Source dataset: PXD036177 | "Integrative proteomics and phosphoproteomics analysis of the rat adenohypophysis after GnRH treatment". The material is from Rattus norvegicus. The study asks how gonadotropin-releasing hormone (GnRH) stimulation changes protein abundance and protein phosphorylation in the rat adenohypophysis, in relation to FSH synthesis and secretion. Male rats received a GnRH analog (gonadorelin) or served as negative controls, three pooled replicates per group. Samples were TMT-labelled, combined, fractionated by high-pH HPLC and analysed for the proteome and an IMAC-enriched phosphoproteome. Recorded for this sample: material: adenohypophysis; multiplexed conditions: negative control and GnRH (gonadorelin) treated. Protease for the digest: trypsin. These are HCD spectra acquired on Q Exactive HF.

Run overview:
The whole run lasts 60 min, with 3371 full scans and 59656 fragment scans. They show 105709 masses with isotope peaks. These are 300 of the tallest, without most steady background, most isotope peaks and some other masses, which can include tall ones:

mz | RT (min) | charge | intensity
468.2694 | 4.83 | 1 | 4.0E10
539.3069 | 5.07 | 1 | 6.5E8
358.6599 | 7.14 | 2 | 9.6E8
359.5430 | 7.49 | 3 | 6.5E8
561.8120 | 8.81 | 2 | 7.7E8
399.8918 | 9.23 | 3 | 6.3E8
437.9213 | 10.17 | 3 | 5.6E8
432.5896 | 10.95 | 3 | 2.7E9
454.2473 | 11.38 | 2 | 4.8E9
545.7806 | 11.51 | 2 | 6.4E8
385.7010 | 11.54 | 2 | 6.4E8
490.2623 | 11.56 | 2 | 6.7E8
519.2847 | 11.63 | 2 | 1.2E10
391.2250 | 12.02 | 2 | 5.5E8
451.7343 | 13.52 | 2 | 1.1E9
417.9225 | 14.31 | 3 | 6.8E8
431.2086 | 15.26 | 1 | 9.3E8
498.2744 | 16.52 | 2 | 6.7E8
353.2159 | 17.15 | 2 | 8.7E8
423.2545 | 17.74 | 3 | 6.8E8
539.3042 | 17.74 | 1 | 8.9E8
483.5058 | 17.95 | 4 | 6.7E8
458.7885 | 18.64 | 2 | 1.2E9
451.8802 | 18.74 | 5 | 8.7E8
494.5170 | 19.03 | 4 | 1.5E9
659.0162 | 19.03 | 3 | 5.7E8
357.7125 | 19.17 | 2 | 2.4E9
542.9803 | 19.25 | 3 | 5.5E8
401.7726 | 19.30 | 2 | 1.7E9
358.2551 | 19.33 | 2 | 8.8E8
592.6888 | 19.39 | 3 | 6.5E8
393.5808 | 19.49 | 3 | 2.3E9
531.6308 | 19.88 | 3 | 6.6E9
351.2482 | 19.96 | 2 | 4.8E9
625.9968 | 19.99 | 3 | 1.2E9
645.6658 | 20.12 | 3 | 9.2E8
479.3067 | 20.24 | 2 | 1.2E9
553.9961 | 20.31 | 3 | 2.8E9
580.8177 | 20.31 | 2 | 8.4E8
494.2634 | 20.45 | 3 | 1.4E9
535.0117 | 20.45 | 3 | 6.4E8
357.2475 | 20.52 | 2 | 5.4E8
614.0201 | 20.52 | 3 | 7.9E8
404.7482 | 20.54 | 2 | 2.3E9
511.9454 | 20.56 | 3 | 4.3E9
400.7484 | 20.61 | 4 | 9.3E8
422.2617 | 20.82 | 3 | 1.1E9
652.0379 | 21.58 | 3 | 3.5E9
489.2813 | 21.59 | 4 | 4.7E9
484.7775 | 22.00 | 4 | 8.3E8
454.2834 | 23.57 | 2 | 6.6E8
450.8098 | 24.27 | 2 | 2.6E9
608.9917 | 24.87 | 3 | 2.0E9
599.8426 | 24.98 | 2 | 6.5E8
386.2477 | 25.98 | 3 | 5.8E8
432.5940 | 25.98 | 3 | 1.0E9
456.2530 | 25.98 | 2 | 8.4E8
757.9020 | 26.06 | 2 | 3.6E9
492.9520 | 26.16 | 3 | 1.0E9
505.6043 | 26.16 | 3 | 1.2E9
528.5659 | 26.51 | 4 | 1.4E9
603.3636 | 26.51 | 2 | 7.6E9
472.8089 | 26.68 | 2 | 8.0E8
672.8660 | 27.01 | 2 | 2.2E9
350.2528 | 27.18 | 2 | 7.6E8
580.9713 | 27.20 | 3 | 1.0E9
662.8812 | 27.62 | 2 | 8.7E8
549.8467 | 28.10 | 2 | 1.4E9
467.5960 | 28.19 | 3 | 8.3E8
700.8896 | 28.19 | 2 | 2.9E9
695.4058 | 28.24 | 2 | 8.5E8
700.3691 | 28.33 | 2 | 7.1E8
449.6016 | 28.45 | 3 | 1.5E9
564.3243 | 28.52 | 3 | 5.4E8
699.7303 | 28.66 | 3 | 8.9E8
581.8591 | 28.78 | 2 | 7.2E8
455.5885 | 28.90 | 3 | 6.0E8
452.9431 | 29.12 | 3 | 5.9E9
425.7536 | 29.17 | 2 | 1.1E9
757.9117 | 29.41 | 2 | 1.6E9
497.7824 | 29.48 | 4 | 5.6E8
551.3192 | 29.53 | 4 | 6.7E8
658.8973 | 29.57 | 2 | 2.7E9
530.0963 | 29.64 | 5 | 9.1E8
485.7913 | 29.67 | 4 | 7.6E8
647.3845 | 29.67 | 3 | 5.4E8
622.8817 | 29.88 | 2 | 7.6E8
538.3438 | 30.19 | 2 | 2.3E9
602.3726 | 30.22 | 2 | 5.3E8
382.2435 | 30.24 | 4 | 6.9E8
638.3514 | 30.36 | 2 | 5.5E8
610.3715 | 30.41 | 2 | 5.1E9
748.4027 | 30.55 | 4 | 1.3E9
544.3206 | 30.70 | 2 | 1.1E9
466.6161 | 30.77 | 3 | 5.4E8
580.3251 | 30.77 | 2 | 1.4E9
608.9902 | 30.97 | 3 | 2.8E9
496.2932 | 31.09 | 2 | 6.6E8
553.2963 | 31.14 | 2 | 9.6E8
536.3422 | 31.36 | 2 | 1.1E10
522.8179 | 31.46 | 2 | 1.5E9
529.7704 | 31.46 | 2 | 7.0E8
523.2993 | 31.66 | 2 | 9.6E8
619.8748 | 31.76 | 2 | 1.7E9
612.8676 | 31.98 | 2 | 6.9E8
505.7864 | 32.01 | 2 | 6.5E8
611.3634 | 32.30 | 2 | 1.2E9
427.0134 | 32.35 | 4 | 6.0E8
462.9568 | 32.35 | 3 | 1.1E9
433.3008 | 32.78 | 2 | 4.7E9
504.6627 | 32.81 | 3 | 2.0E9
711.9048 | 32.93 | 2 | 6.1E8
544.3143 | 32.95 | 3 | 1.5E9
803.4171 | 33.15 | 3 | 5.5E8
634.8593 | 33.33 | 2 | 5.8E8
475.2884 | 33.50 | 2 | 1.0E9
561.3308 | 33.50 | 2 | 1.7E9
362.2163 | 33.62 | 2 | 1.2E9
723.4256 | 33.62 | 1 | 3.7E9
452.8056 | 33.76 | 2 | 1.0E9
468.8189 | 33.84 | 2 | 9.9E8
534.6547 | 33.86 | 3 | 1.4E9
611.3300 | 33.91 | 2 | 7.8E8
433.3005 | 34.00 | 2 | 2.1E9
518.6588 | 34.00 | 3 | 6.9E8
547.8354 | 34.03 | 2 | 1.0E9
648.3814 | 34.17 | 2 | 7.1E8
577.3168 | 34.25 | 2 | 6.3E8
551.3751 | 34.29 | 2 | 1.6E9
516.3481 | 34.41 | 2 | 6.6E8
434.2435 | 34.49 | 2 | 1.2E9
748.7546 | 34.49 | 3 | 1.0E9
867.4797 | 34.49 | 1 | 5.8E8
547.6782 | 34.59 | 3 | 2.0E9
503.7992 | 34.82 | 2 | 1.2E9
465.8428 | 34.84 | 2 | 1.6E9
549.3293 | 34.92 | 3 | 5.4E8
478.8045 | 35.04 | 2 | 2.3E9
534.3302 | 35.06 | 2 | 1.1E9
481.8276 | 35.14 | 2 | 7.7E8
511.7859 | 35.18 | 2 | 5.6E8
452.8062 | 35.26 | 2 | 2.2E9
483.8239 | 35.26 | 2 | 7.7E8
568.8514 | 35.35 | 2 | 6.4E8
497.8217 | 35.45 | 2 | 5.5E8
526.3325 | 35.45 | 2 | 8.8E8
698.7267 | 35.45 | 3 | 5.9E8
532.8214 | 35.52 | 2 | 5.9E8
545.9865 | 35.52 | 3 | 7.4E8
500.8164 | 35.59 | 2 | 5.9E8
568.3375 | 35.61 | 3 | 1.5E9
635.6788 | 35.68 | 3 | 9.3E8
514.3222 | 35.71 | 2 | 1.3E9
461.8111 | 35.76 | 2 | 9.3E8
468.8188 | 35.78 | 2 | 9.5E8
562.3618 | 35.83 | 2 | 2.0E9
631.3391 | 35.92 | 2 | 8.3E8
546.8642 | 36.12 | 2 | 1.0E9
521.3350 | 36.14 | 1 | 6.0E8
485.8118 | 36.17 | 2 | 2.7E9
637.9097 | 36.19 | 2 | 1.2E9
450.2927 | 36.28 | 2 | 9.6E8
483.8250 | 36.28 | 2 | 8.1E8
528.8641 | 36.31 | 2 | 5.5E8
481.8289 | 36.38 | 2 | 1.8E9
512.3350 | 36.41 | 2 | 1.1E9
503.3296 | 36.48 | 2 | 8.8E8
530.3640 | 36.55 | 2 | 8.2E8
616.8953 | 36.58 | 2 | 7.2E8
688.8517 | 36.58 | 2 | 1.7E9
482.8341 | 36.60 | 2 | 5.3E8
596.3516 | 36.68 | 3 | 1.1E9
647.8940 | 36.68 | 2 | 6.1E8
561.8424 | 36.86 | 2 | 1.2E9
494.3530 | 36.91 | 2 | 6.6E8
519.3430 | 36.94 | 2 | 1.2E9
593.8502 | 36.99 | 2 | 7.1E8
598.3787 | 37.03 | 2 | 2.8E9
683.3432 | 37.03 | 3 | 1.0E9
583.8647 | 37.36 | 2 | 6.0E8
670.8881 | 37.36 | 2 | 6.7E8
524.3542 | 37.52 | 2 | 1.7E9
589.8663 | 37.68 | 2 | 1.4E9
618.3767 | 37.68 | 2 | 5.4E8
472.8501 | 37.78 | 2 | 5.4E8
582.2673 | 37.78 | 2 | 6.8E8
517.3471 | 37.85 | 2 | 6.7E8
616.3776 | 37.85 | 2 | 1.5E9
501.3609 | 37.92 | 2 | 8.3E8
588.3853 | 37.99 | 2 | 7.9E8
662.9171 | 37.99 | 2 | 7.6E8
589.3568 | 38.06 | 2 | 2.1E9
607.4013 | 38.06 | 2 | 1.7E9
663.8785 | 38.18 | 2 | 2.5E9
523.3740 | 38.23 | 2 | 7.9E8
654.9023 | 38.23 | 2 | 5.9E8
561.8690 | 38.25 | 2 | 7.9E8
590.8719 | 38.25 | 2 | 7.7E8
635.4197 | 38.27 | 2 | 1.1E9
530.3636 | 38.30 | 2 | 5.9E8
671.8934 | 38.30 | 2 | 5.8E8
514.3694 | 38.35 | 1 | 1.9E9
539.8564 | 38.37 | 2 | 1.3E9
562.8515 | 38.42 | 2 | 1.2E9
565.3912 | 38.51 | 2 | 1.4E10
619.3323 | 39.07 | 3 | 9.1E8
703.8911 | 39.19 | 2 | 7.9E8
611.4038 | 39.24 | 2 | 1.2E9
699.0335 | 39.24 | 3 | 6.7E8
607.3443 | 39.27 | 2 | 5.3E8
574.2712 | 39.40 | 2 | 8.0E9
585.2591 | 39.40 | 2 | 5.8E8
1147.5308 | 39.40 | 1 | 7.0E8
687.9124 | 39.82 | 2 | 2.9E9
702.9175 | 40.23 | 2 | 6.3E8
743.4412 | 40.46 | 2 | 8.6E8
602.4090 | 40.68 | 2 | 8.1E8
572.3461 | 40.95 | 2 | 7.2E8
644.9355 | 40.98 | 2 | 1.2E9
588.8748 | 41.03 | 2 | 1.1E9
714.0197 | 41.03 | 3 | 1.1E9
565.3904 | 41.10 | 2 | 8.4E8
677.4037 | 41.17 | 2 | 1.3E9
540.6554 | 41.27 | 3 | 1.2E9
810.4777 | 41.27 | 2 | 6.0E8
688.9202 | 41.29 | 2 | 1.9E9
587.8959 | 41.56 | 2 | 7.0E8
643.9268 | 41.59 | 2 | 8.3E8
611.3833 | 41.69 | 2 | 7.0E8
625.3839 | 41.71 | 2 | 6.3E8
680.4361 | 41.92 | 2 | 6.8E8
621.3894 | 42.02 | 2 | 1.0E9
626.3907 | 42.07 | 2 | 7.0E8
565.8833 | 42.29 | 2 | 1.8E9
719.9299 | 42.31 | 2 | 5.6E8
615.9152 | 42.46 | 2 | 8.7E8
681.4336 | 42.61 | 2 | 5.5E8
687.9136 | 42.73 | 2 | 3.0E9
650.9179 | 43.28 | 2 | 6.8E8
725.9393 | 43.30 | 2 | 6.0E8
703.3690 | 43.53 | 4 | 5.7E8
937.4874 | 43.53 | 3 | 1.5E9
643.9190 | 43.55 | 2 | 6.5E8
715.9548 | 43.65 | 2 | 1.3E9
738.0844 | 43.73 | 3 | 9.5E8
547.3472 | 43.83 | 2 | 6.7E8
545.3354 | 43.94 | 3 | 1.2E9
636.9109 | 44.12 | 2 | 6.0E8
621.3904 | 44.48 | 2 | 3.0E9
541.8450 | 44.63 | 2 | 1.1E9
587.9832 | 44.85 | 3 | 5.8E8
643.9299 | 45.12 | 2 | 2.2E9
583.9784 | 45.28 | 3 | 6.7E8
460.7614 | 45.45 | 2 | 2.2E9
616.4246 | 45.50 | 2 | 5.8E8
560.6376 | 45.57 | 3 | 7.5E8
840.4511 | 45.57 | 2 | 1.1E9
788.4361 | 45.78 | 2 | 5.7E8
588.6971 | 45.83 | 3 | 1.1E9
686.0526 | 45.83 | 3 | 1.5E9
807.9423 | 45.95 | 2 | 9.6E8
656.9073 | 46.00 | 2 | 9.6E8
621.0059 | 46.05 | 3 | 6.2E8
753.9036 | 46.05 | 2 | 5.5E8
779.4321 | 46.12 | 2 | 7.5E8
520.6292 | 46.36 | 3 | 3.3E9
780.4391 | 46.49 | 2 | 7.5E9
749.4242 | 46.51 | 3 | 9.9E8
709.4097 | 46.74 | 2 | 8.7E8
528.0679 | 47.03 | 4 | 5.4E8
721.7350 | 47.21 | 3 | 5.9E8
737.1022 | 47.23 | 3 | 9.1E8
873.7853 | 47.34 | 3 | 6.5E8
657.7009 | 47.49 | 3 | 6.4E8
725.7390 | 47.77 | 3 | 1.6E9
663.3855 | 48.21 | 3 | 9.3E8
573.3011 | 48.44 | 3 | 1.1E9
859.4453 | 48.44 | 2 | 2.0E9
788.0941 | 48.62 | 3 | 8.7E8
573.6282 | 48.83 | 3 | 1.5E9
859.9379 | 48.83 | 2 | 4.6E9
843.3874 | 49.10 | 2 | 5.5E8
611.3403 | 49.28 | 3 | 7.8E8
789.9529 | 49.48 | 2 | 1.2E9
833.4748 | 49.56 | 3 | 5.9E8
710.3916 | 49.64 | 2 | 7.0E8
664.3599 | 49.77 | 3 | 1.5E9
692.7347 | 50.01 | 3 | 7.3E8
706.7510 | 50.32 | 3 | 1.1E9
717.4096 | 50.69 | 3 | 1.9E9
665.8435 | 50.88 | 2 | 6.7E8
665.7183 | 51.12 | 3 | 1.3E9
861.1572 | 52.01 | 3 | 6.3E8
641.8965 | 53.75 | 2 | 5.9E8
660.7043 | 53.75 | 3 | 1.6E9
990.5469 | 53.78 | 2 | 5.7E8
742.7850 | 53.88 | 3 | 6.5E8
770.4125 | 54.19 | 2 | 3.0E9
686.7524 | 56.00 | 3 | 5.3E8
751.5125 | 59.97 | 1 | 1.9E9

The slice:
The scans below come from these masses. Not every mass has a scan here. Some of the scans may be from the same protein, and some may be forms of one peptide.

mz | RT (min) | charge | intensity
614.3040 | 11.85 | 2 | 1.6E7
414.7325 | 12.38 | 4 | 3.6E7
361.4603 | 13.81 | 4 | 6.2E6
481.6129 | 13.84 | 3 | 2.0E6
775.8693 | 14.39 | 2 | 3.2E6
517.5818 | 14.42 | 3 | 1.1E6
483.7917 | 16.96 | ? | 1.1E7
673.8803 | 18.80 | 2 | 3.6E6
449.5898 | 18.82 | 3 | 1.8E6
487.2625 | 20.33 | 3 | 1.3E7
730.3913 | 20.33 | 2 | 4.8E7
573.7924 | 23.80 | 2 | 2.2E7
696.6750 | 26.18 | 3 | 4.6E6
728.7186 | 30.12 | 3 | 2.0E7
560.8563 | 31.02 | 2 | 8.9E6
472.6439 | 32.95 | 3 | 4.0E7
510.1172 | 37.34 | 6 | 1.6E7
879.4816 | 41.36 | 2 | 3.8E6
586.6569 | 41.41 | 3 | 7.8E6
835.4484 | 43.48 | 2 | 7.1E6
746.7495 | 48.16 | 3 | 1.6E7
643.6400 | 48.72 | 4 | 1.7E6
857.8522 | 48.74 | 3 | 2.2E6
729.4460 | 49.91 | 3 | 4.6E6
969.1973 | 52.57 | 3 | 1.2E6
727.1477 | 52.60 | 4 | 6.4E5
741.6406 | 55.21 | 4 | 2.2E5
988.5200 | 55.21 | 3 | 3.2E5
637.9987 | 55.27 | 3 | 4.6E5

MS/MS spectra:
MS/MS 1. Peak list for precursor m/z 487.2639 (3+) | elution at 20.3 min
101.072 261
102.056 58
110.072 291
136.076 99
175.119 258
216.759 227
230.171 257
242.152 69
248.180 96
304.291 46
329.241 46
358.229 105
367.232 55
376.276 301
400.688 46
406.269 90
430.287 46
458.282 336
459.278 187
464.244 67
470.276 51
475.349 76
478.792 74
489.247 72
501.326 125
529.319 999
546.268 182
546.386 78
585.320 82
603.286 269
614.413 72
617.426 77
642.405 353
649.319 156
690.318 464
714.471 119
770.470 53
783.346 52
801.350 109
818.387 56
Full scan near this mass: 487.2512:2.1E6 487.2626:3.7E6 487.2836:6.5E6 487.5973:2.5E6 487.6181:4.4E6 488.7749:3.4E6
Assignments:
y(1) +R 175.119
y(4) +GQE 489.247
y(5) +G 546.268
y(6) +G 603.286
y(7) +S 690.318
y(8) +Q 818.387
b(1) +[TMT6plex]-V 329.241
b(2) +E 458.282
b(3) +A 529.319
b(4) +L 642.405
b(5) +Q 770.470
y(8)-NH3 801.350
y(8)-H2O 2+ 400.688
a(2) 430.287
a(3) 501.326
a(4) 614.413
LQ internal 242.152
Imm-Q 101.072
Imm-E 102.056
tag ion 230.171
Best candidate: [TMT6plex]-VEALQSGGGQER
Certainty: 0.99
Source protein: Cysteine desulfurase (Nfs1, Q99P39)

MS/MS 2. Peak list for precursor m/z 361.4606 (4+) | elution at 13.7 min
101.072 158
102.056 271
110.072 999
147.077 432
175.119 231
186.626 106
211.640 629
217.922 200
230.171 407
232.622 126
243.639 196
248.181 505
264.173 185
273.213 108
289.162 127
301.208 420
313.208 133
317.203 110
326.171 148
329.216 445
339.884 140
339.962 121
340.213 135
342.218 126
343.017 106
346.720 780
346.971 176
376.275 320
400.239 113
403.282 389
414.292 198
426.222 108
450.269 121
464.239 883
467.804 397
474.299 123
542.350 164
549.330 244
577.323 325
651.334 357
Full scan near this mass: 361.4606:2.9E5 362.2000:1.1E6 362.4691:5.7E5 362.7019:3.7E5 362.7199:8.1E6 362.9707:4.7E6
Assignments:
y(1) +R 175.119
y(2) +N 289.162
y(3) +H 426.222
y(5) +PQ 651.334
y(5) 2+ 326.171
b(1) +[TMT6plex]-A 301.208
b(2) +L 414.292
b(3) +Q 542.350
a(1) 273.213
Imm-Q 101.072
Imm-H 110.072
tag ion 230.171
Best candidate: [TMT6plex]-ALQLHPQHNR
Certainty: 0.99
Source protein: dolichyl-phosphate-mannose--protein mannosyltransferase (Tmtc1, A0ABK0LJ67)

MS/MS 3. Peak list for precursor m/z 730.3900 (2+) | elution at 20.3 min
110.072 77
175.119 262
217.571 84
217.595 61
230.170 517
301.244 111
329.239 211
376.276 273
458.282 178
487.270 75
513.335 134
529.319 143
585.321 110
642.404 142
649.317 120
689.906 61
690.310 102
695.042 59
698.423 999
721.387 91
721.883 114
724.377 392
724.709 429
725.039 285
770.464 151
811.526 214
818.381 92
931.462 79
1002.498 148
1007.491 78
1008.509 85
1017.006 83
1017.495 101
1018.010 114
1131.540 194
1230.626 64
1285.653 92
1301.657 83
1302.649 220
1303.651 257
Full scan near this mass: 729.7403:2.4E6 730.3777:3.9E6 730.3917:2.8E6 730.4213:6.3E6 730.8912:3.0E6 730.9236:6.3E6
Same neutral mass as scan 1, in a different charge state and at about the same time. Recurring here: scan 1's b(1), b(2), b(3), b(4), b(5), y(1) and y(8).
Assignments:
y(1) +R 175.119
y(8) 818.381
y(9) +L 931.462
y(10) +A 1002.498
y(11) +E 1131.540
b(1) +[TMT6plex]-V 329.239
b(2) +E 458.282
b(3) +A 529.319
b(4) +L 642.404
b(5) +Q 770.464
b(11) 1285.653
a(1) 301.244
parent-H2O 2+ 721.387
parent-NH3 2+ 721.883
tag ion 230.170
Best candidate: [TMT6plex]-VEALQSGGGQER
Certainty: 0.99
Source protein: Cysteine desulfurase (Nfs1, Q99P39)

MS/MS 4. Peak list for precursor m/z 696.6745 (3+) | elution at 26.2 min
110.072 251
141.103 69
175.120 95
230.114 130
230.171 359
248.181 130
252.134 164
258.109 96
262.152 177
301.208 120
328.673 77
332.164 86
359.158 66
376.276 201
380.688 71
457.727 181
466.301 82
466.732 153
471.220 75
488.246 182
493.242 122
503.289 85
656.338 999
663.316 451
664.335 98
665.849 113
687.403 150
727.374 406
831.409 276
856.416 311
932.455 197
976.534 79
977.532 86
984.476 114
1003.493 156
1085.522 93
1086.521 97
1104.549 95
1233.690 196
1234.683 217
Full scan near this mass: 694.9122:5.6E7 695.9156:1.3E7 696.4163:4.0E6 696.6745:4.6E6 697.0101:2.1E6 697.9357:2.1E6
Assignments:
y(1) +R 175.120
y(2) +S 262.152
y(4) +PE 488.246
y(6) +PA 656.338
y(6) 2+ 328.673
y(7) +A 727.374
y(8) +E 856.416
y(9) +Q 984.476
y(10) +T 1085.522
b(2) +[TMT6plex]-LC[Carbamidomethyl] 503.289
b(3) +C[Carbamidomethyl] 663.316
b(5) +PA 831.409
b(6) +T 932.455
b(7) +A 1003.493
b(8) +T 1104.549
y(4)-NH3 471.220
b(8)-H2O 1086.521
TQ internal 230.114
QE internal 258.109
TQE internal 359.158
tag ion 230.171
Best candidate: [TMT6plex]-LC[Carbamidomethyl]C[Carbamidomethyl]PATATQEAPAPESR
Certainty: 0.99
Source protein: Zinc finger protein 428 (Zfp428, D4A7Q6)

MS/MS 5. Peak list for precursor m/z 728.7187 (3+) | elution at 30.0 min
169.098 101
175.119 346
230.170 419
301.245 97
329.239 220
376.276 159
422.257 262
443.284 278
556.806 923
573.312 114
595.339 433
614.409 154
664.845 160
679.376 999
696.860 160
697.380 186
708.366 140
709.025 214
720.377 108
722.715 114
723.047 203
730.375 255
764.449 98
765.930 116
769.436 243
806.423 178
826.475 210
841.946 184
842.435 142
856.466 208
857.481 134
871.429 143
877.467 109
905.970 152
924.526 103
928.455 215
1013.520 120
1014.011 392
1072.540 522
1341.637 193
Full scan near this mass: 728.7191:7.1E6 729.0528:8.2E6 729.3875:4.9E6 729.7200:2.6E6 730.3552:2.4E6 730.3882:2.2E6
Assignments:
y(1) +R 175.119
y(6) 573.312
y(8) +PV 769.436
y(9) +S 856.466
y(11) +SE 1072.540
y(14) +PGD 1341.637
y(17) 2+ +PFR 871.429
y(18) 2+ +N 928.455
b(1) +[TMT6plex]-V 329.239
b(2) +N 443.284
b(5) 2+ +PFR 422.257
b(8) 2+ +PGD 556.806
b(10) 2+ +SE 664.845
b(11) 2+ +S 708.366
b(13) 2+ +PV 806.423
b(14) 2+ +A 841.946
b(15) 2+ +A 877.467
b(16) 2+ +G 905.970
b(5)-NH3 826.475
a(1) 301.245
parent-H2O 3+ 722.715
parent-NH3 3+ 723.047
tag ion 230.170
Best candidate: [TMT6plex]-VNPFRPGDSESPVAAGAQR
Certainty: 0.99
Source protein: Zyxin (Zyx, D4A7U1)

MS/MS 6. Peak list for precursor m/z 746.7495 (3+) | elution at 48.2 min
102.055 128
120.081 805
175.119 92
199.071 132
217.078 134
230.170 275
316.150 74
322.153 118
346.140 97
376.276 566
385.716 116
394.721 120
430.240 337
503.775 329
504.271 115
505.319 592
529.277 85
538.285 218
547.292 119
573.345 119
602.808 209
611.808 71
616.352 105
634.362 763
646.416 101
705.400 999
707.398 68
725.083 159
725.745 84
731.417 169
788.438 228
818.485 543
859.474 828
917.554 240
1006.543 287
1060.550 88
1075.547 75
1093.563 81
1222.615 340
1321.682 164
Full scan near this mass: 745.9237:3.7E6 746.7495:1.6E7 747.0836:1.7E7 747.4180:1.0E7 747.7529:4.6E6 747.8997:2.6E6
Assignments:
y(1) +K[TMT6plex] 376.276
y(2) +E 505.319
y(3) +E 634.362
y(4) +A 705.400
y(5) +L 818.485
y(6) +V 917.554
b(3) +[TMT6plex]-ETL 573.345
b(5) +GT 731.417
b(6) +G 788.438
b(7) +A 859.474
b(8) +F 1006.543
b(9) +S 1093.563
b(10) +E 1222.615
b(11) +V 1321.682
y(3)-H2O 616.352
SEV internal 316.150
Imm-E 102.055
Imm-F 120.081
tag ion 230.170
Best candidate: [TMT6plex]-ETLGTGAFSEVVLAEEK[TMT6plex]
Certainty: 0.99
Source protein: calcium/calmodulin-dependent protein kinase (Camk1d, A6JLY7)

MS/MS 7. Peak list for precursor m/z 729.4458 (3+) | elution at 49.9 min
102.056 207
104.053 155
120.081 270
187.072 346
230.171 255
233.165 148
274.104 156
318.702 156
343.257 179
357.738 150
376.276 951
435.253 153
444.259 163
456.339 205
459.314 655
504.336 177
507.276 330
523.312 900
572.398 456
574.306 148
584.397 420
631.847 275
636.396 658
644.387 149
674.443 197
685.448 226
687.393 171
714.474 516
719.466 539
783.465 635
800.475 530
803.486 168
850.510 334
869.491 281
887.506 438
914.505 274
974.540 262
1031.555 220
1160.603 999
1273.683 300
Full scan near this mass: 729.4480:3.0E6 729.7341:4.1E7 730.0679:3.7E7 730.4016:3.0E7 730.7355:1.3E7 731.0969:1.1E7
Assignments:
y(1) +K[TMT6plex] 376.276
y(2) +M[Oxidation] 523.312
y(4) +LF 783.465
y(5) +M 914.505
y(2)-CH4SO 459.314
y(4)-CH4SO 719.466
y(5)-CH4SO 850.510
Imm-M 104.053
Imm-F 120.081
tag ion 230.171
Best candidate: [TMT6plex]-VLTNK[TMT6plex]ASVMLFM[Oxidation]K[TMT6plex] selected as M+1
Certainty: 0.45
Source protein: Glutaredoxin-3 (Glrx3, Q9JLZ1), if the peptide is right

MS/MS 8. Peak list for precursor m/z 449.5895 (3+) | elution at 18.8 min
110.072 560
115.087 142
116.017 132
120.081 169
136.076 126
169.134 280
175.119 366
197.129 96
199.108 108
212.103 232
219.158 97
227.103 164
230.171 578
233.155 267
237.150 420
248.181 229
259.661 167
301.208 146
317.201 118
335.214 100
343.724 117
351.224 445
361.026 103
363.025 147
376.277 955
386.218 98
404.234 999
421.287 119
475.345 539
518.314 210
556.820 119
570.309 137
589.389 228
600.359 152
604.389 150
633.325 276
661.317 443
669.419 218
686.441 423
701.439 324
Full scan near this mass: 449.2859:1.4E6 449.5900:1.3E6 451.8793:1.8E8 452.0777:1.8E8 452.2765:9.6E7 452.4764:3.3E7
Assignments:
y(1) +K[TMT6plex] 376.277
y(2) +V 475.345
y(3) +N 589.389
y(4) +P 686.441
y(4) 2+ 343.724
b(1) +[TMT6plex]-S 317.201
b(2) +S 404.234
b(4) +PC[Carbamidomethyl] 661.317
y(4)-NH3 669.419
y(4)-NH3 2+ 335.214
a(4) 633.325
tag ion 230.171
Best candidate: [TMT6plex]-SSPC[Carbamidomethyl]PNVK[TMT6plex]
Certainty: 0.99
Source protein: Unk zinc finger (Unk, D3ZV40)

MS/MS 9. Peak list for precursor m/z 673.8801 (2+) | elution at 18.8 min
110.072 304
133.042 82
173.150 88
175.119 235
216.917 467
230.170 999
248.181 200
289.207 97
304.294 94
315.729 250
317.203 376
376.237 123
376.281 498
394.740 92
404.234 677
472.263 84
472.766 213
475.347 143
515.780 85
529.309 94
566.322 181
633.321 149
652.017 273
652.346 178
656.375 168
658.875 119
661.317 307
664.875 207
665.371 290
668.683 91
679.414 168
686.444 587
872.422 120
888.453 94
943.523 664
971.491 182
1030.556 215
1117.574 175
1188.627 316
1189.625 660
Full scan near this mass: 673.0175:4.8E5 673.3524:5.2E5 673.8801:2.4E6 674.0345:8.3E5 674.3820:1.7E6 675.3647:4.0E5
The same neutral mass as scan 8, in a different charge state and at about the same time. Recurring here: that scan's b(1), b(2), b(4), y(1), y(2) and y(4).
Assignments:
y(1) +K[TMT6plex] 376.281
y(2) +V 475.347
y(4) +PN 686.444
y(6) +PC[Carbamidomethyl] 943.523
y(6) 2+ 472.263
y(7) +S 1030.556
y(7) 2+ 515.780
b(1) +[TMT6plex]-S 317.203
b(2) +S 404.234
b(4) +PC[Carbamidomethyl] 661.317
b(6) +PN 872.422
b(7) +V 971.491
a(1) 289.207
a(2) 376.237
a(4) 633.321
parent-H2O 2+ 664.875
parent-NH3 2+ 665.371
Imm-C(cam) 133.042
tag ion 230.170
Best candidate: [TMT6plex]-SSPC[Carbamidomethyl]PNVK[TMT6plex]
Certainty: 0.98
Source protein: Unk zinc finger (Unk, D3ZV40)

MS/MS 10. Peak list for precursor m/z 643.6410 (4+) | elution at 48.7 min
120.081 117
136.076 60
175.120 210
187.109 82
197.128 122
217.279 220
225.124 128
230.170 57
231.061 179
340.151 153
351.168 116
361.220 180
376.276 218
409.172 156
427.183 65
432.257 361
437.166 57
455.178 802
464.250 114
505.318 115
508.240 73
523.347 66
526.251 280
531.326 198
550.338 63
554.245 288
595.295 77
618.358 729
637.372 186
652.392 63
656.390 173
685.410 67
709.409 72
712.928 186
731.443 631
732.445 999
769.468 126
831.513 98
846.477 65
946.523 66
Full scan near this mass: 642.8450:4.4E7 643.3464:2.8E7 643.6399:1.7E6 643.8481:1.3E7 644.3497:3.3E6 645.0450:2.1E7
Assignments:
y(1) +K[TMT6plex] 376.276
y(3) +SS 550.338
y(4) +S 637.372
b(9) 2+ 656.390
b(10) 2+ +L 712.928
b(11) 2+ +I 769.468
tag ion 230.170
Best candidate: [TMT6plex]-K[TMT6plex]PAGPSVSELIVQAVSSSK[TMT6plex]
Certainty: 0.90
Source protein: Histone H1.1 (H1-1, D4A3K5)

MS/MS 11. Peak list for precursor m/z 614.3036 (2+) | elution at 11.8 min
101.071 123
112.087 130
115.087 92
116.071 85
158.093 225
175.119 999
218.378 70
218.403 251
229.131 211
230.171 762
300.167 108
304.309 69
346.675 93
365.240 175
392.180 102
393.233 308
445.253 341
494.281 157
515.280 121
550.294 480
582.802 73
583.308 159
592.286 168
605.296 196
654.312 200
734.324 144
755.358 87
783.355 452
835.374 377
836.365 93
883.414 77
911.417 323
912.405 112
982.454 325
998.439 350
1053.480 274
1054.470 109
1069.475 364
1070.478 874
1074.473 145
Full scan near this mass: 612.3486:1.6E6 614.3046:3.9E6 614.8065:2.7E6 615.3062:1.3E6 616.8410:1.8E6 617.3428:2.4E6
Assignments:
y(1) +R 175.119
y(4) +QAA 445.253
y(6) +C[Carbamidomethyl]E 734.324
y(7) +T 835.374
b(1) +[TMT6plex]-Y 393.233
b(2) +T 494.281
b(3) +C[Carbamidomethyl] 654.312
b(4) +E 783.355
b(5) +Q 911.417
b(6) +A 982.454
b(7) +A 1053.480
y(1)-NH3 158.093
y(2)-NH3 229.131
y(3)-NH3 300.167
a(1) 365.240
a(4) 755.358
a(5) 883.414
parent-H2O 2+ 605.296
Imm-Q 101.071
Imm-R-NH3 112.087
tag ion 230.171
Best candidate: [TMT6plex]-YTC[Carbamidomethyl]EQAAR
Certainty: 0.99
Source protein: calcium/calmodulin-dependent protein kinase (Camk1d, A6JLY7)

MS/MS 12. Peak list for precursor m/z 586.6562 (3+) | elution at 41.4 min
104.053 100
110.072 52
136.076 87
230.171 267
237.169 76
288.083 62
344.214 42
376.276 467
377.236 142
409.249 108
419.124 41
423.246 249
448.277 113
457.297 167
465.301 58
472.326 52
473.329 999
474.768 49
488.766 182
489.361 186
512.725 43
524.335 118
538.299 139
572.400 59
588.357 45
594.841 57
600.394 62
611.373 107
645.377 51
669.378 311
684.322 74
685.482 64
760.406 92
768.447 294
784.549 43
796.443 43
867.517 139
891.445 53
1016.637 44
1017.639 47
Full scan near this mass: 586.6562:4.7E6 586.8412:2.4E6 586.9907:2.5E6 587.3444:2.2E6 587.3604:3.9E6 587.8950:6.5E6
Assignments:
y(1) +K[TMT6plex] 376.276
y(2) +P 473.329
y(2) 2+ 237.169
y(3) +D 588.357
y(4) +G 645.377
y(5) +N[Deamidated] 760.406
y(6) +M 891.445
b(1) +[TMT6plex]-N 344.214
b(2) +L 457.297
b(4) +PD 669.378
b(5) +V 768.447
b(6) +V 867.517
N[Deamidated]GD internal 288.083
MN[Deamidated]GD internal 419.124
Imm-M 104.053
tag ion 230.171
Best candidate: [TMT6plex]-NLPDVVMN[Deamidated]GDPK[TMT6plex]
Certainty: 0.90
Source protein: Cysteine desulfurase (Nfs1, Q99P39)

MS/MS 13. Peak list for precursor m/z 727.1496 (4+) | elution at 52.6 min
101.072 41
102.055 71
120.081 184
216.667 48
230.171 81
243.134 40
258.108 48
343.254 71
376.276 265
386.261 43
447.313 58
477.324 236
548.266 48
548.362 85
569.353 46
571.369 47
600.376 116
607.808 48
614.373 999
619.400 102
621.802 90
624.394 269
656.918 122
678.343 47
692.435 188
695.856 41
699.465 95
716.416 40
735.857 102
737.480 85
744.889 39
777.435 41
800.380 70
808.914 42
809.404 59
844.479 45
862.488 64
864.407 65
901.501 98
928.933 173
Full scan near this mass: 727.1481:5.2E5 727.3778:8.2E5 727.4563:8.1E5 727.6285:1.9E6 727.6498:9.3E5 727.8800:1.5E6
Assignments:
y(1) +K[TMT6plex] 376.276
y(2) +A 447.313
y(3) +T 548.362
y(4) +A 619.400
b(1) +[TMT6plex]-I 343.254
b(3) +PE 569.353
b(4) +F 716.416
b(6) +GQ 901.501
Imm-Q 101.072
Imm-E 102.055
Imm-F 120.081
tag ion 230.171
Best candidate: [TMT6plex]-IPEFGQLTSFDPQGGLQEIATAK[TMT6plex]
Certainty: 0.90
Source protein: MHC class II antigen (RT1-Ba, Q6MGA0)

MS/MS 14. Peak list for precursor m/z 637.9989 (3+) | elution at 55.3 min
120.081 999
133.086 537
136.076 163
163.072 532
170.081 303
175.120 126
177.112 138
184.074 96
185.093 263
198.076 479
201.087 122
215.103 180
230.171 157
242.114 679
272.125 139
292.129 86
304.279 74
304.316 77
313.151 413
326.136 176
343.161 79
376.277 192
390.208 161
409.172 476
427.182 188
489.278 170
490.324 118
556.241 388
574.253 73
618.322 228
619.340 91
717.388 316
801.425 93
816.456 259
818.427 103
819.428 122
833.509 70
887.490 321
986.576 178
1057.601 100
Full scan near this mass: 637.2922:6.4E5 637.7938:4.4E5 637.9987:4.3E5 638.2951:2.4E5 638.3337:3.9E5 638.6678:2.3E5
Assignments:
y(1) +R 175.120
y(4) +GSA 390.208
y(5) +V 489.278
y(6) +E 618.322
y(7) +V 717.388
y(8) +V 816.456
y(9) +A 887.490
y(10) +V 986.576
y(11) +A 1057.601
b(2) +[Acetyl]-AA 185.093
b(3) +G 242.114
b(4) +A 313.151
AAE internal 272.125
AAEA internal 343.161
Best candidate: [Acetyl]-AAGAAEAAEAAVAVVEVGSAR
Certainty: 0.99
Source protein: Glutaredoxin-3 (Glrx3, Q9JLZ1)

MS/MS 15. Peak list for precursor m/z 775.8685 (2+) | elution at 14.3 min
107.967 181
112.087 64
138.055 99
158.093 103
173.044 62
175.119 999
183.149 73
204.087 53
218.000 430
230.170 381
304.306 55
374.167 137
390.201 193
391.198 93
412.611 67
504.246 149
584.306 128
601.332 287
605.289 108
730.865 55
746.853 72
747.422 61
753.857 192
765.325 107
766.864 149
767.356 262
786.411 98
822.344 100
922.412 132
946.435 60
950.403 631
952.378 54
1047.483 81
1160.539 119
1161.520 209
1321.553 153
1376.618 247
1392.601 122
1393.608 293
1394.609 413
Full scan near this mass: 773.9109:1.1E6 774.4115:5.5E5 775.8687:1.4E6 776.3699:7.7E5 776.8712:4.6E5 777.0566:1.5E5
Assignments:
y(1) +R 175.119
y(3) +TD 391.198
y(5) +PI 601.332
y(7) +GQ 786.411
y(8) +C[Carbamidomethyl] 946.435
y(9) +T 1047.483
y(10) +N 1161.520
b(1) +[TMT6plex]-C[Carbamidomethyl] 390.201
b(2) +N 504.246
b(3) +T 605.289
b(4) +C[Carbamidomethyl] 765.325
b(5) +G 822.344
b(6) +Q 950.403
b(8) +PI 1160.539
b(10) +TD 1376.618
y(1)-NH3 158.093
y(3)-NH3 374.167
y(5)-NH3 584.306
a(6) 922.412
parent-H2O 2+ 766.864
parent-NH3 2+ 767.356
Imm-R-NH3 112.087
tag ion 230.170
Best candidate: [TMT6plex]-C[Carbamidomethyl]NTC[Carbamidomethyl]GQPITDR
Certainty: 0.99
Source protein: Zyxin (Zyx, D4A7U1)

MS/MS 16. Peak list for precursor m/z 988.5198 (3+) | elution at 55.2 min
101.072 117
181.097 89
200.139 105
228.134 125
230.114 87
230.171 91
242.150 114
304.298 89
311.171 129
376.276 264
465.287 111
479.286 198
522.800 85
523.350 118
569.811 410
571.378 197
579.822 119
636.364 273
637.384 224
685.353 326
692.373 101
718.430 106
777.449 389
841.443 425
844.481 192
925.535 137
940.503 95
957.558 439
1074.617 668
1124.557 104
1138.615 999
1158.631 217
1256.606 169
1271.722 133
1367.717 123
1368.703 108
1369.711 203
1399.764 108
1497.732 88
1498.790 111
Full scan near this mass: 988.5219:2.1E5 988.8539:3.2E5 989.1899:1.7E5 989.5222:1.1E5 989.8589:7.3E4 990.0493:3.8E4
Assignments:
y(1) +K[TMT6plex] 376.276
y(2) +F 523.350
y(3) +N 637.384
y(5) +GM[Oxidation] 841.443
y(6) +V 940.503
y(8) +PT 1138.615
y(8) 2+ 569.811
y(10) +TQ 1367.717
b(4) 718.430
b(9) 1256.606
b(10) +L 1369.711
b(11) +Q 1497.732
y(5)-CH4SO 777.449
y(8)-CH4SO 1074.617
b(6)-H3PO4 844.481
b(7)-H3PO4 957.558
b(8)-H2O 1124.557
b(9)-H3PO4 1158.631
b(10)-H3PO4 1271.722
b(11)-H3PO4 1399.764
NL-CO internal 200.139
NL internal 228.134
TQ internal 230.114
LQ internal 242.150
Imm-Q 101.072
tag ion 230.171
Best candidate: [TMT6plex]-LLDFGS[Phospho]LSNLQVTQPTVGM[Oxidation]NFK[TMT6plex]
Certainty: 0.98
Source protein: Small ribosomal subunit protein eS17 (Rps17, P04644)

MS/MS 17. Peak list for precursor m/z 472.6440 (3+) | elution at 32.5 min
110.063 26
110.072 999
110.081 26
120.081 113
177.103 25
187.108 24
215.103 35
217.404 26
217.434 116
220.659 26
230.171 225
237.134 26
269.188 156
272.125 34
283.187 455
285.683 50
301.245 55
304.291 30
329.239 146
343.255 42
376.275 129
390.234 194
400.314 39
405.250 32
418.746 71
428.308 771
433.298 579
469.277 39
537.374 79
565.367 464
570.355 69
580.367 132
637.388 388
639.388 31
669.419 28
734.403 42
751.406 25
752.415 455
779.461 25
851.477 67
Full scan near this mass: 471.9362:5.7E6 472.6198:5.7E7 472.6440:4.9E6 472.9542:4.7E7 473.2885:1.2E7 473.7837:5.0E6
Assignments:
y(1) +K[TMT6plex] 376.275
y(2) +G 433.298
y(3) +H 570.355
y(3) 2+ 285.683
y(4) +V 669.419
b(1) +[TMT6plex]-I 343.255
PPPL internal 405.250
Imm-H 110.072
tag ion 230.171
Best candidate: [TMT6plex]-IPPPLVHGK[TMT6plex]
Certainty: 0.99
Source protein: Creatine kinase U-type, mitochondrial (Ckmt1, P25809)

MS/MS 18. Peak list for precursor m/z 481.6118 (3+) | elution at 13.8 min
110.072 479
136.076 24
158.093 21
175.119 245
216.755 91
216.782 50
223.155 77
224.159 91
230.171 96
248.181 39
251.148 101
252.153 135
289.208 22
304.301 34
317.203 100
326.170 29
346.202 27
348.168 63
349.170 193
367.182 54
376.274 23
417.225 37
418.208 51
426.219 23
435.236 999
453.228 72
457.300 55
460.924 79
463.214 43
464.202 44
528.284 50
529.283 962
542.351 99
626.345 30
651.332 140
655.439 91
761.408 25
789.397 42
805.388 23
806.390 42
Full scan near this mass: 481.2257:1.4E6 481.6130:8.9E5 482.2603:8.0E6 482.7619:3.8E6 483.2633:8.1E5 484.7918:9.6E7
Same neutral mass as scan 2, in a different charge state and at about the same time. Shared peaks include scan 2's b(3), y(1), y(3), y(5) and y(5) 2+.
Assignments:
y(1) +R 175.119
y(3) +HN 426.219
y(5) +PQ 651.332
y(5) 2+ 326.170
b(3) +[TMT6plex]-ALQ 542.351
b(4) +L 655.439
y(1)-NH3 158.093
b(9)-NH3 2+ 626.345
Imm-H 110.072
tag ion 230.171
Best candidate: [TMT6plex]-ALQLHPQHNR
Certainty: 0.99
Source protein: dolichyl-phosphate-mannose--protein mannosyltransferase (Tmtc1, A0ABK0LJ67)

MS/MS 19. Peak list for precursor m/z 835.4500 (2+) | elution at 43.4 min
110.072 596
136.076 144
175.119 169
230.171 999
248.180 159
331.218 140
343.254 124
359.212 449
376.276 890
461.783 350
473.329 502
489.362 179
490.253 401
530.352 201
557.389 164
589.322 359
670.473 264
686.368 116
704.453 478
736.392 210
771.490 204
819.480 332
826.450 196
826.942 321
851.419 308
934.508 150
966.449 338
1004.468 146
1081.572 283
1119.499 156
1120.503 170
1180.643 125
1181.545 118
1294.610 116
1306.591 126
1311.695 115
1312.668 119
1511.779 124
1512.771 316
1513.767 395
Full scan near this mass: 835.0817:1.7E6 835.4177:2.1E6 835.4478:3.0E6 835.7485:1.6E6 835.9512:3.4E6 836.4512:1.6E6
Assignments:
y(1) +K[TMT6plex] 376.276
y(2) +L 489.362
y(4) +TN 704.453
y(5) +D 819.480
y(6) +D 934.508
y(7) +F 1081.572
y(8) +V 1180.643
y(9) +M 1311.695
b(1) +[TMT6plex]-E 359.212
b(2) +M 490.253
b(3) +V 589.322
b(4) +F 736.392
b(5) +D 851.419
b(6) +D 966.449
b(8) +TN 1181.545
b(9) +L 1294.610
a(1) 331.218
parent-H2O 2+ 826.450
parent-NH3 2+ 826.942
tag ion 230.171
Best candidate: [TMT6plex]-EMVFDDTNLK[TMT6plex]
Certainty: 0.99
Source protein: Tyrosine-protein phosphatase non-receptor type 1 (Ptpn1, P20417)

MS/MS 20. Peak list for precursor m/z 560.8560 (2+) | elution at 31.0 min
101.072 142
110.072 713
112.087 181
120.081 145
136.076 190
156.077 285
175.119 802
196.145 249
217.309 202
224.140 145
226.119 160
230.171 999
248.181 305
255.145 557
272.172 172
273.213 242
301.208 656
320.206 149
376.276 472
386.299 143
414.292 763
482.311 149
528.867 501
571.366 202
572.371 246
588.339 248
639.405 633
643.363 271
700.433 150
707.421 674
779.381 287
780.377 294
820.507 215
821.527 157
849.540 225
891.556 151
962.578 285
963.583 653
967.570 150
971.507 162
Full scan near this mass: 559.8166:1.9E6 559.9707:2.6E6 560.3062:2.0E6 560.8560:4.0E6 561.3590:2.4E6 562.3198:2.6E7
Assignments:
y(1) +R 175.119
y(2) +P 272.172
y(4) +PL 482.311
y(6) +PQ 707.421
y(7) +L 820.507
b(1) +[TMT6plex]-A 301.208
b(2) +L 414.292
b(4) +PQ 639.405
b(6) +PL 849.540
y(2)-NH3 255.145
a(1) 273.213
a(2) 386.299
Imm-Q 101.072
Imm-R-NH3 112.087
tag ion 230.171
Best candidate: [TMT6plex]-ALPQPLPR
Certainty: 0.99
Source protein: RCG60860 (Ado, A6JKV8)

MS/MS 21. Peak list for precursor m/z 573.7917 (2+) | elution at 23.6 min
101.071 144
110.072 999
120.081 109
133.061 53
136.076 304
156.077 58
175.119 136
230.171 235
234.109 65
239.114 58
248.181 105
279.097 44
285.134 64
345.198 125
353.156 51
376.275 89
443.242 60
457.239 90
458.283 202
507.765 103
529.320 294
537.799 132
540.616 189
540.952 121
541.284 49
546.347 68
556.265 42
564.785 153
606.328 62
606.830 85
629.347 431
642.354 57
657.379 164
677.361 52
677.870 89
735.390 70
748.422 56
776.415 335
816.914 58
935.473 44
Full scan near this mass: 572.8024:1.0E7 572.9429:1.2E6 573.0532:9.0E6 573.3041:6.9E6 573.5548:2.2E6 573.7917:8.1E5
Assignments:
y(1) +N 133.061
y(2) +T 234.109
b(4) 629.347
b(5) +F 776.415
b(6) 2+ +H 457.239
b(7) 2+ +T 507.765
y(3)-H2O 353.156
a(5) 748.422
parent-H2O 2+ 564.785
HT internal 239.114
FH internal 285.134
Imm-H 110.072
Imm-F 120.081
tag ion 230.171
Best candidate: [TMT6plex]-LGNDFHTN
Certainty: 0.95
Source protein: Small ribosomal subunit protein eS17 (Rps17, P04644)

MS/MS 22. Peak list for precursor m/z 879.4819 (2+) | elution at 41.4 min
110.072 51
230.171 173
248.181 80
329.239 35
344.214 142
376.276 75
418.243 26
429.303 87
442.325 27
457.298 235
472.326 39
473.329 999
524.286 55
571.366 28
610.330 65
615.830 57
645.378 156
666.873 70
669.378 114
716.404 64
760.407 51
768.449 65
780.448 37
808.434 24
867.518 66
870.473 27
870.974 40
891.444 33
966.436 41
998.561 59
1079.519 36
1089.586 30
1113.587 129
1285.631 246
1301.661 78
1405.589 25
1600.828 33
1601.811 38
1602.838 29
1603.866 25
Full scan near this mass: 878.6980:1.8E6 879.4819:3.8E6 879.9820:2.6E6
Same neutral mass as scan 12, in a different charge state and at about the same time. Shared peaks include scan 12's b(4), b(5), b(6), y(1), y(2), y(4), y(5) and y(6).
Assignments:
y(1) +K[TMT6plex] 376.276
y(2) +P 473.329
y(4) +GD 645.378
y(5) +N[Deamidated] 760.407
y(6) +M 891.444
y(8) +VV 1089.586
y(10) +PD 1301.661
b(1) +[TMT6plex]-N 344.214
b(2) +L 457.298
b(4) +PD 669.378
b(5) +V 768.449
b(6) +V 867.518
b(7) +M 998.561
b(8) +N[Deamidated] 1113.587
b(10) +GD 1285.631
a(2) 429.303
parent-H2O 2+ 870.473
parent-NH3 2+ 870.974
tag ion 230.171
Best candidate: [TMT6plex]-NLPDVVMN[Deamidated]GDPK[TMT6plex]
Certainty: 0.99
Source protein: Cysteine desulfurase (Nfs1, Q99P39)

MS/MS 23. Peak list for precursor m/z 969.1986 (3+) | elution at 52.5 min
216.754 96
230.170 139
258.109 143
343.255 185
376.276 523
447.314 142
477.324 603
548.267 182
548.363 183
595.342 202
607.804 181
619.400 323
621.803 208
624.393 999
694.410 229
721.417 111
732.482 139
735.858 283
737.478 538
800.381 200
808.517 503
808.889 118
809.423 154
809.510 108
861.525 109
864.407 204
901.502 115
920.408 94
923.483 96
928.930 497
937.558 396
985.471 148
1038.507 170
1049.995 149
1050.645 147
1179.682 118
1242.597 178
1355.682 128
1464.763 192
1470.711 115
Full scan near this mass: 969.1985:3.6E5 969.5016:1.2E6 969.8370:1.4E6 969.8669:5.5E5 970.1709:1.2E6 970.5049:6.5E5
Same neutral mass as scan 13, at another charge and at about the same time. Shared peaks include scan 13's b(1), b(6), y(1), y(2), y(3) and y(4).
Assignments:
y(1) +K[TMT6plex] 376.276
y(2) +A 447.314
y(3) +T 548.363
y(4) +A 619.400
y(5) +I 732.482
y(6) +E 861.525
y(12) 2+ 721.417
b(1) +[TMT6plex]-I 343.255
b(6) 901.502
b(11) 1464.763
tag ion 230.170
Best candidate: [TMT6plex]-IPEFGQLTSFDPQGGLQEIATAK[TMT6plex]
Certainty: 0.90
Source protein: MHC class II antigen (RT1-Ba, Q6MGA0)

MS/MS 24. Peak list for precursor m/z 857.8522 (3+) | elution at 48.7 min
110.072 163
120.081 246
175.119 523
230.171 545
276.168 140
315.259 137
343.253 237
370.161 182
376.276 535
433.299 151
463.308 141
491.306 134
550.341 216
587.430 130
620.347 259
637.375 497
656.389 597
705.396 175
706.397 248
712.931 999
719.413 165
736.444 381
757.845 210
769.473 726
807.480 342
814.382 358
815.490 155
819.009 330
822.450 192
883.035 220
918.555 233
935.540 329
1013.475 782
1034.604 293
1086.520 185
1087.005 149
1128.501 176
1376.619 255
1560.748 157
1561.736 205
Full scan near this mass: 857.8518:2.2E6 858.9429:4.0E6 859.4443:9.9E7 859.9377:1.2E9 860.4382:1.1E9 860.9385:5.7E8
The same neutral mass as scan 10, in a different charge state and at about the same time. The peaks in common include that scan's b(9) 2+, b(10) 2+, b(11) 2+, y(1), y(3) and y(4).
Assignments:
y(1) +K[TMT6plex] 376.276
y(2) +S 463.308
y(3) +S 550.341
y(4) +S 637.375
y(5) +V 736.444
y(6) +A 807.480
y(7) +Q 935.540
y(8) +V 1034.604
b(1) +[TMT6plex]-K[TMT6plex] 587.430
b(9) 2+ 656.389
b(10) 2+ +L 712.931
b(11) 2+ +I 769.473
b(12) 2+ +V 819.009
b(13) 2+ +Q 883.035
b(14) 2+ +A 918.555
y(4)-NH3 620.347
y(5)-NH3 719.413
tag ion 230.171
Best candidate: [TMT6plex]-K[TMT6plex]PAGPSVSELIVQAVSSSK[TMT6plex]
Certainty: 0.99
Source protein: Histone H1.1 (H1-1, D4A3K5)

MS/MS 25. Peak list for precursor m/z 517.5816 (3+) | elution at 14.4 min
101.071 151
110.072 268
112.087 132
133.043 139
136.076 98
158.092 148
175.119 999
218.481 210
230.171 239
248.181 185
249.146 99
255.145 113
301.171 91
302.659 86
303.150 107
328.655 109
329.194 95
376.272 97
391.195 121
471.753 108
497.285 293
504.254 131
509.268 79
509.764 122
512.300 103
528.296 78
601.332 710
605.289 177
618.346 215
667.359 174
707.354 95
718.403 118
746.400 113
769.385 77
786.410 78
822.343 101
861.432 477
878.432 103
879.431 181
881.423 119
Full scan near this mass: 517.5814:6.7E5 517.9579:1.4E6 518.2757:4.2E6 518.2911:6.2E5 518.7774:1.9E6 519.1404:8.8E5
Same neutral mass as scan 15, in a different charge state and at about the same time. Shared peaks include scan 15's b(3), b(5), y(1), y(3), y(5) and y(7).
Assignments:
y(1) +R 175.119
y(3) +TD 391.195
y(5) +PI 601.332
y(5) 2+ 301.171
y(7) +GQ 786.410
b(3) +[TMT6plex]-C[Carbamidomethyl]NT 605.289
b(5) +C[Carbamidomethyl]G 822.343
y(1)-NH3 158.092
y(7)-NH3 769.385
Imm-Q 101.071
Imm-R-NH3 112.087
Imm-C(cam) 133.043
tag ion 230.171
Best candidate: [TMT6plex]-C[Carbamidomethyl]NTC[Carbamidomethyl]GQPITDR
Certainty: 0.99
Source protein: Zyxin (Zyx, D4A7U1)

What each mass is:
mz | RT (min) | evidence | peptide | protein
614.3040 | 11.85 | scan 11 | [TMT6plex]-YTC[Carbamidomethyl]EQAAR | Camk1d
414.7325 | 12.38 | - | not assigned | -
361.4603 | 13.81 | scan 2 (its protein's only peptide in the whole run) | [TMT6plex]-ALQLHPQHNR | Tmtc1 (rests on one peptide)
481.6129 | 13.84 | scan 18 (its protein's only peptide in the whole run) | [TMT6plex]-ALQLHPQHNR | Tmtc1 (rests on one peptide)
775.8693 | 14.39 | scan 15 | [TMT6plex]-C[Carbamidomethyl]NTC[Carbamidomethyl]GQPITDR | Zyx
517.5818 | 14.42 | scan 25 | [TMT6plex]-C[Carbamidomethyl]NTC[Carbamidomethyl]GQPITDR | Zyx
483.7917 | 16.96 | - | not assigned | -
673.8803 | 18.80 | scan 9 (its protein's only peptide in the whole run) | [TMT6plex]-SSPC[Carbamidomethyl]PNVK[TMT6plex] | Unk (rests on one peptide)
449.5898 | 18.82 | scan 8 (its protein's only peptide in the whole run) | [TMT6plex]-SSPC[Carbamidomethyl]PNVK[TMT6plex] | Unk (rests on one peptide)
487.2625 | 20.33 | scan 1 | [TMT6plex]-VEALQSGGGQER | Nfs1
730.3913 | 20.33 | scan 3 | [TMT6plex]-VEALQSGGGQER | Nfs1
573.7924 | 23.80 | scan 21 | [TMT6plex]-LGNDFHTN | Rps17
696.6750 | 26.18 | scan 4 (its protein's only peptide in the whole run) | [TMT6plex]-LC[Carbamidomethyl]C[Carbamidomethyl]PATATQEAPAPESR | Zfp428 (rests on one peptide)
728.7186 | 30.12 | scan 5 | [TMT6plex]-VNPFRPGDSESPVAAGAQR | Zyx
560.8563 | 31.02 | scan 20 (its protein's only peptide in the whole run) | [TMT6plex]-ALPQPLPR | Ado (rests on one peptide)
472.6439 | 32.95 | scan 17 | [TMT6plex]-IPPPLVHGK[TMT6plex] | Ckmt1
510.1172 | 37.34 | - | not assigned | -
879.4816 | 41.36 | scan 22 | [TMT6plex]-NLPDVVMN[Deamidated]GDPK[TMT6plex] | Nfs1
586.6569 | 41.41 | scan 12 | [TMT6plex]-NLPDVVMN[Deamidated]GDPK[TMT6plex] | Nfs1
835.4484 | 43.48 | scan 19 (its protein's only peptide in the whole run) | [TMT6plex]-EMVFDDTNLK[TMT6plex] | Ptpn1 (rests on one peptide)
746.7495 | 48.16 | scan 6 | [TMT6plex]-ETLGTGAFSEVVLAEEK[TMT6plex] | Camk1d
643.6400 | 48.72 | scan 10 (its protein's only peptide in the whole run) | [TMT6plex]-K[TMT6plex]PAGPSVSELIVQAVSSSK[TMT6plex] | H1-1 (rests on one peptide)
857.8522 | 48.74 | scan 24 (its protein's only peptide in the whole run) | [TMT6plex]-K[TMT6plex]PAGPSVSELIVQAVSSSK[TMT6plex] | H1-1 (rests on one peptide)
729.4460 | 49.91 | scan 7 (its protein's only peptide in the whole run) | [TMT6plex]-VLTNK[TMT6plex]ASVMLFM[Oxidation]K[TMT6plex] selected as M+1 (only a guess) | Glrx3, if the peptide is right (rests on one peptide)
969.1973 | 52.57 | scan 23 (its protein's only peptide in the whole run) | [TMT6plex]-IPEFGQLTSFDPQGGLQEIATAK[TMT6plex] | RT1-Ba (rests on one peptide)
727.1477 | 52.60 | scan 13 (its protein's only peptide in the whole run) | [TMT6plex]-IPEFGQLTSFDPQGGLQEIATAK[TMT6plex] | RT1-Ba (rests on one peptide)
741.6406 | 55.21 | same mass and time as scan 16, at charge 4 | [TMT6plex]-LLDFGS[Phospho]LSNLQVTQPTVGM[Oxidation]NFK[TMT6plex] | Rps17
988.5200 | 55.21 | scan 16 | [TMT6plex]-LLDFGS[Phospho]LSNLQVTQPTVGM[Oxidation]NFK[TMT6plex] | Rps17
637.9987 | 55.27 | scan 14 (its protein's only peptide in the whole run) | [Acetyl]-AAGAAEAAEAAVAVVEVGSAR | Glrx3 (rests on one peptide)

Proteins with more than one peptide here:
- Scans 1, 3, 12 and 22: 2 peptides of Cysteine desulfurase (Nfs1, Q99P39). These scans cover residues 272-283 and 330-341 of its 451 residues.
- Scans 5, 15 and 25: 2 peptides of Zyxin (Zyx, D4A7U1). These scans cover residues 139-157 and 539-549 of its 667 residues.
- Scans 6 and 11: 2 peptides of calcium/calmodulin-dependent protein kinase (Camk1d, A6JLY7). These scans cover residues 27-43 and 268-275 of its 385 residues.
- Scans 16 and 21: 2 peptides of Small ribosomal subunit protein eS17 (Rps17, P04644). These scans cover residues 24-31 and 108-129 of its 135 residues.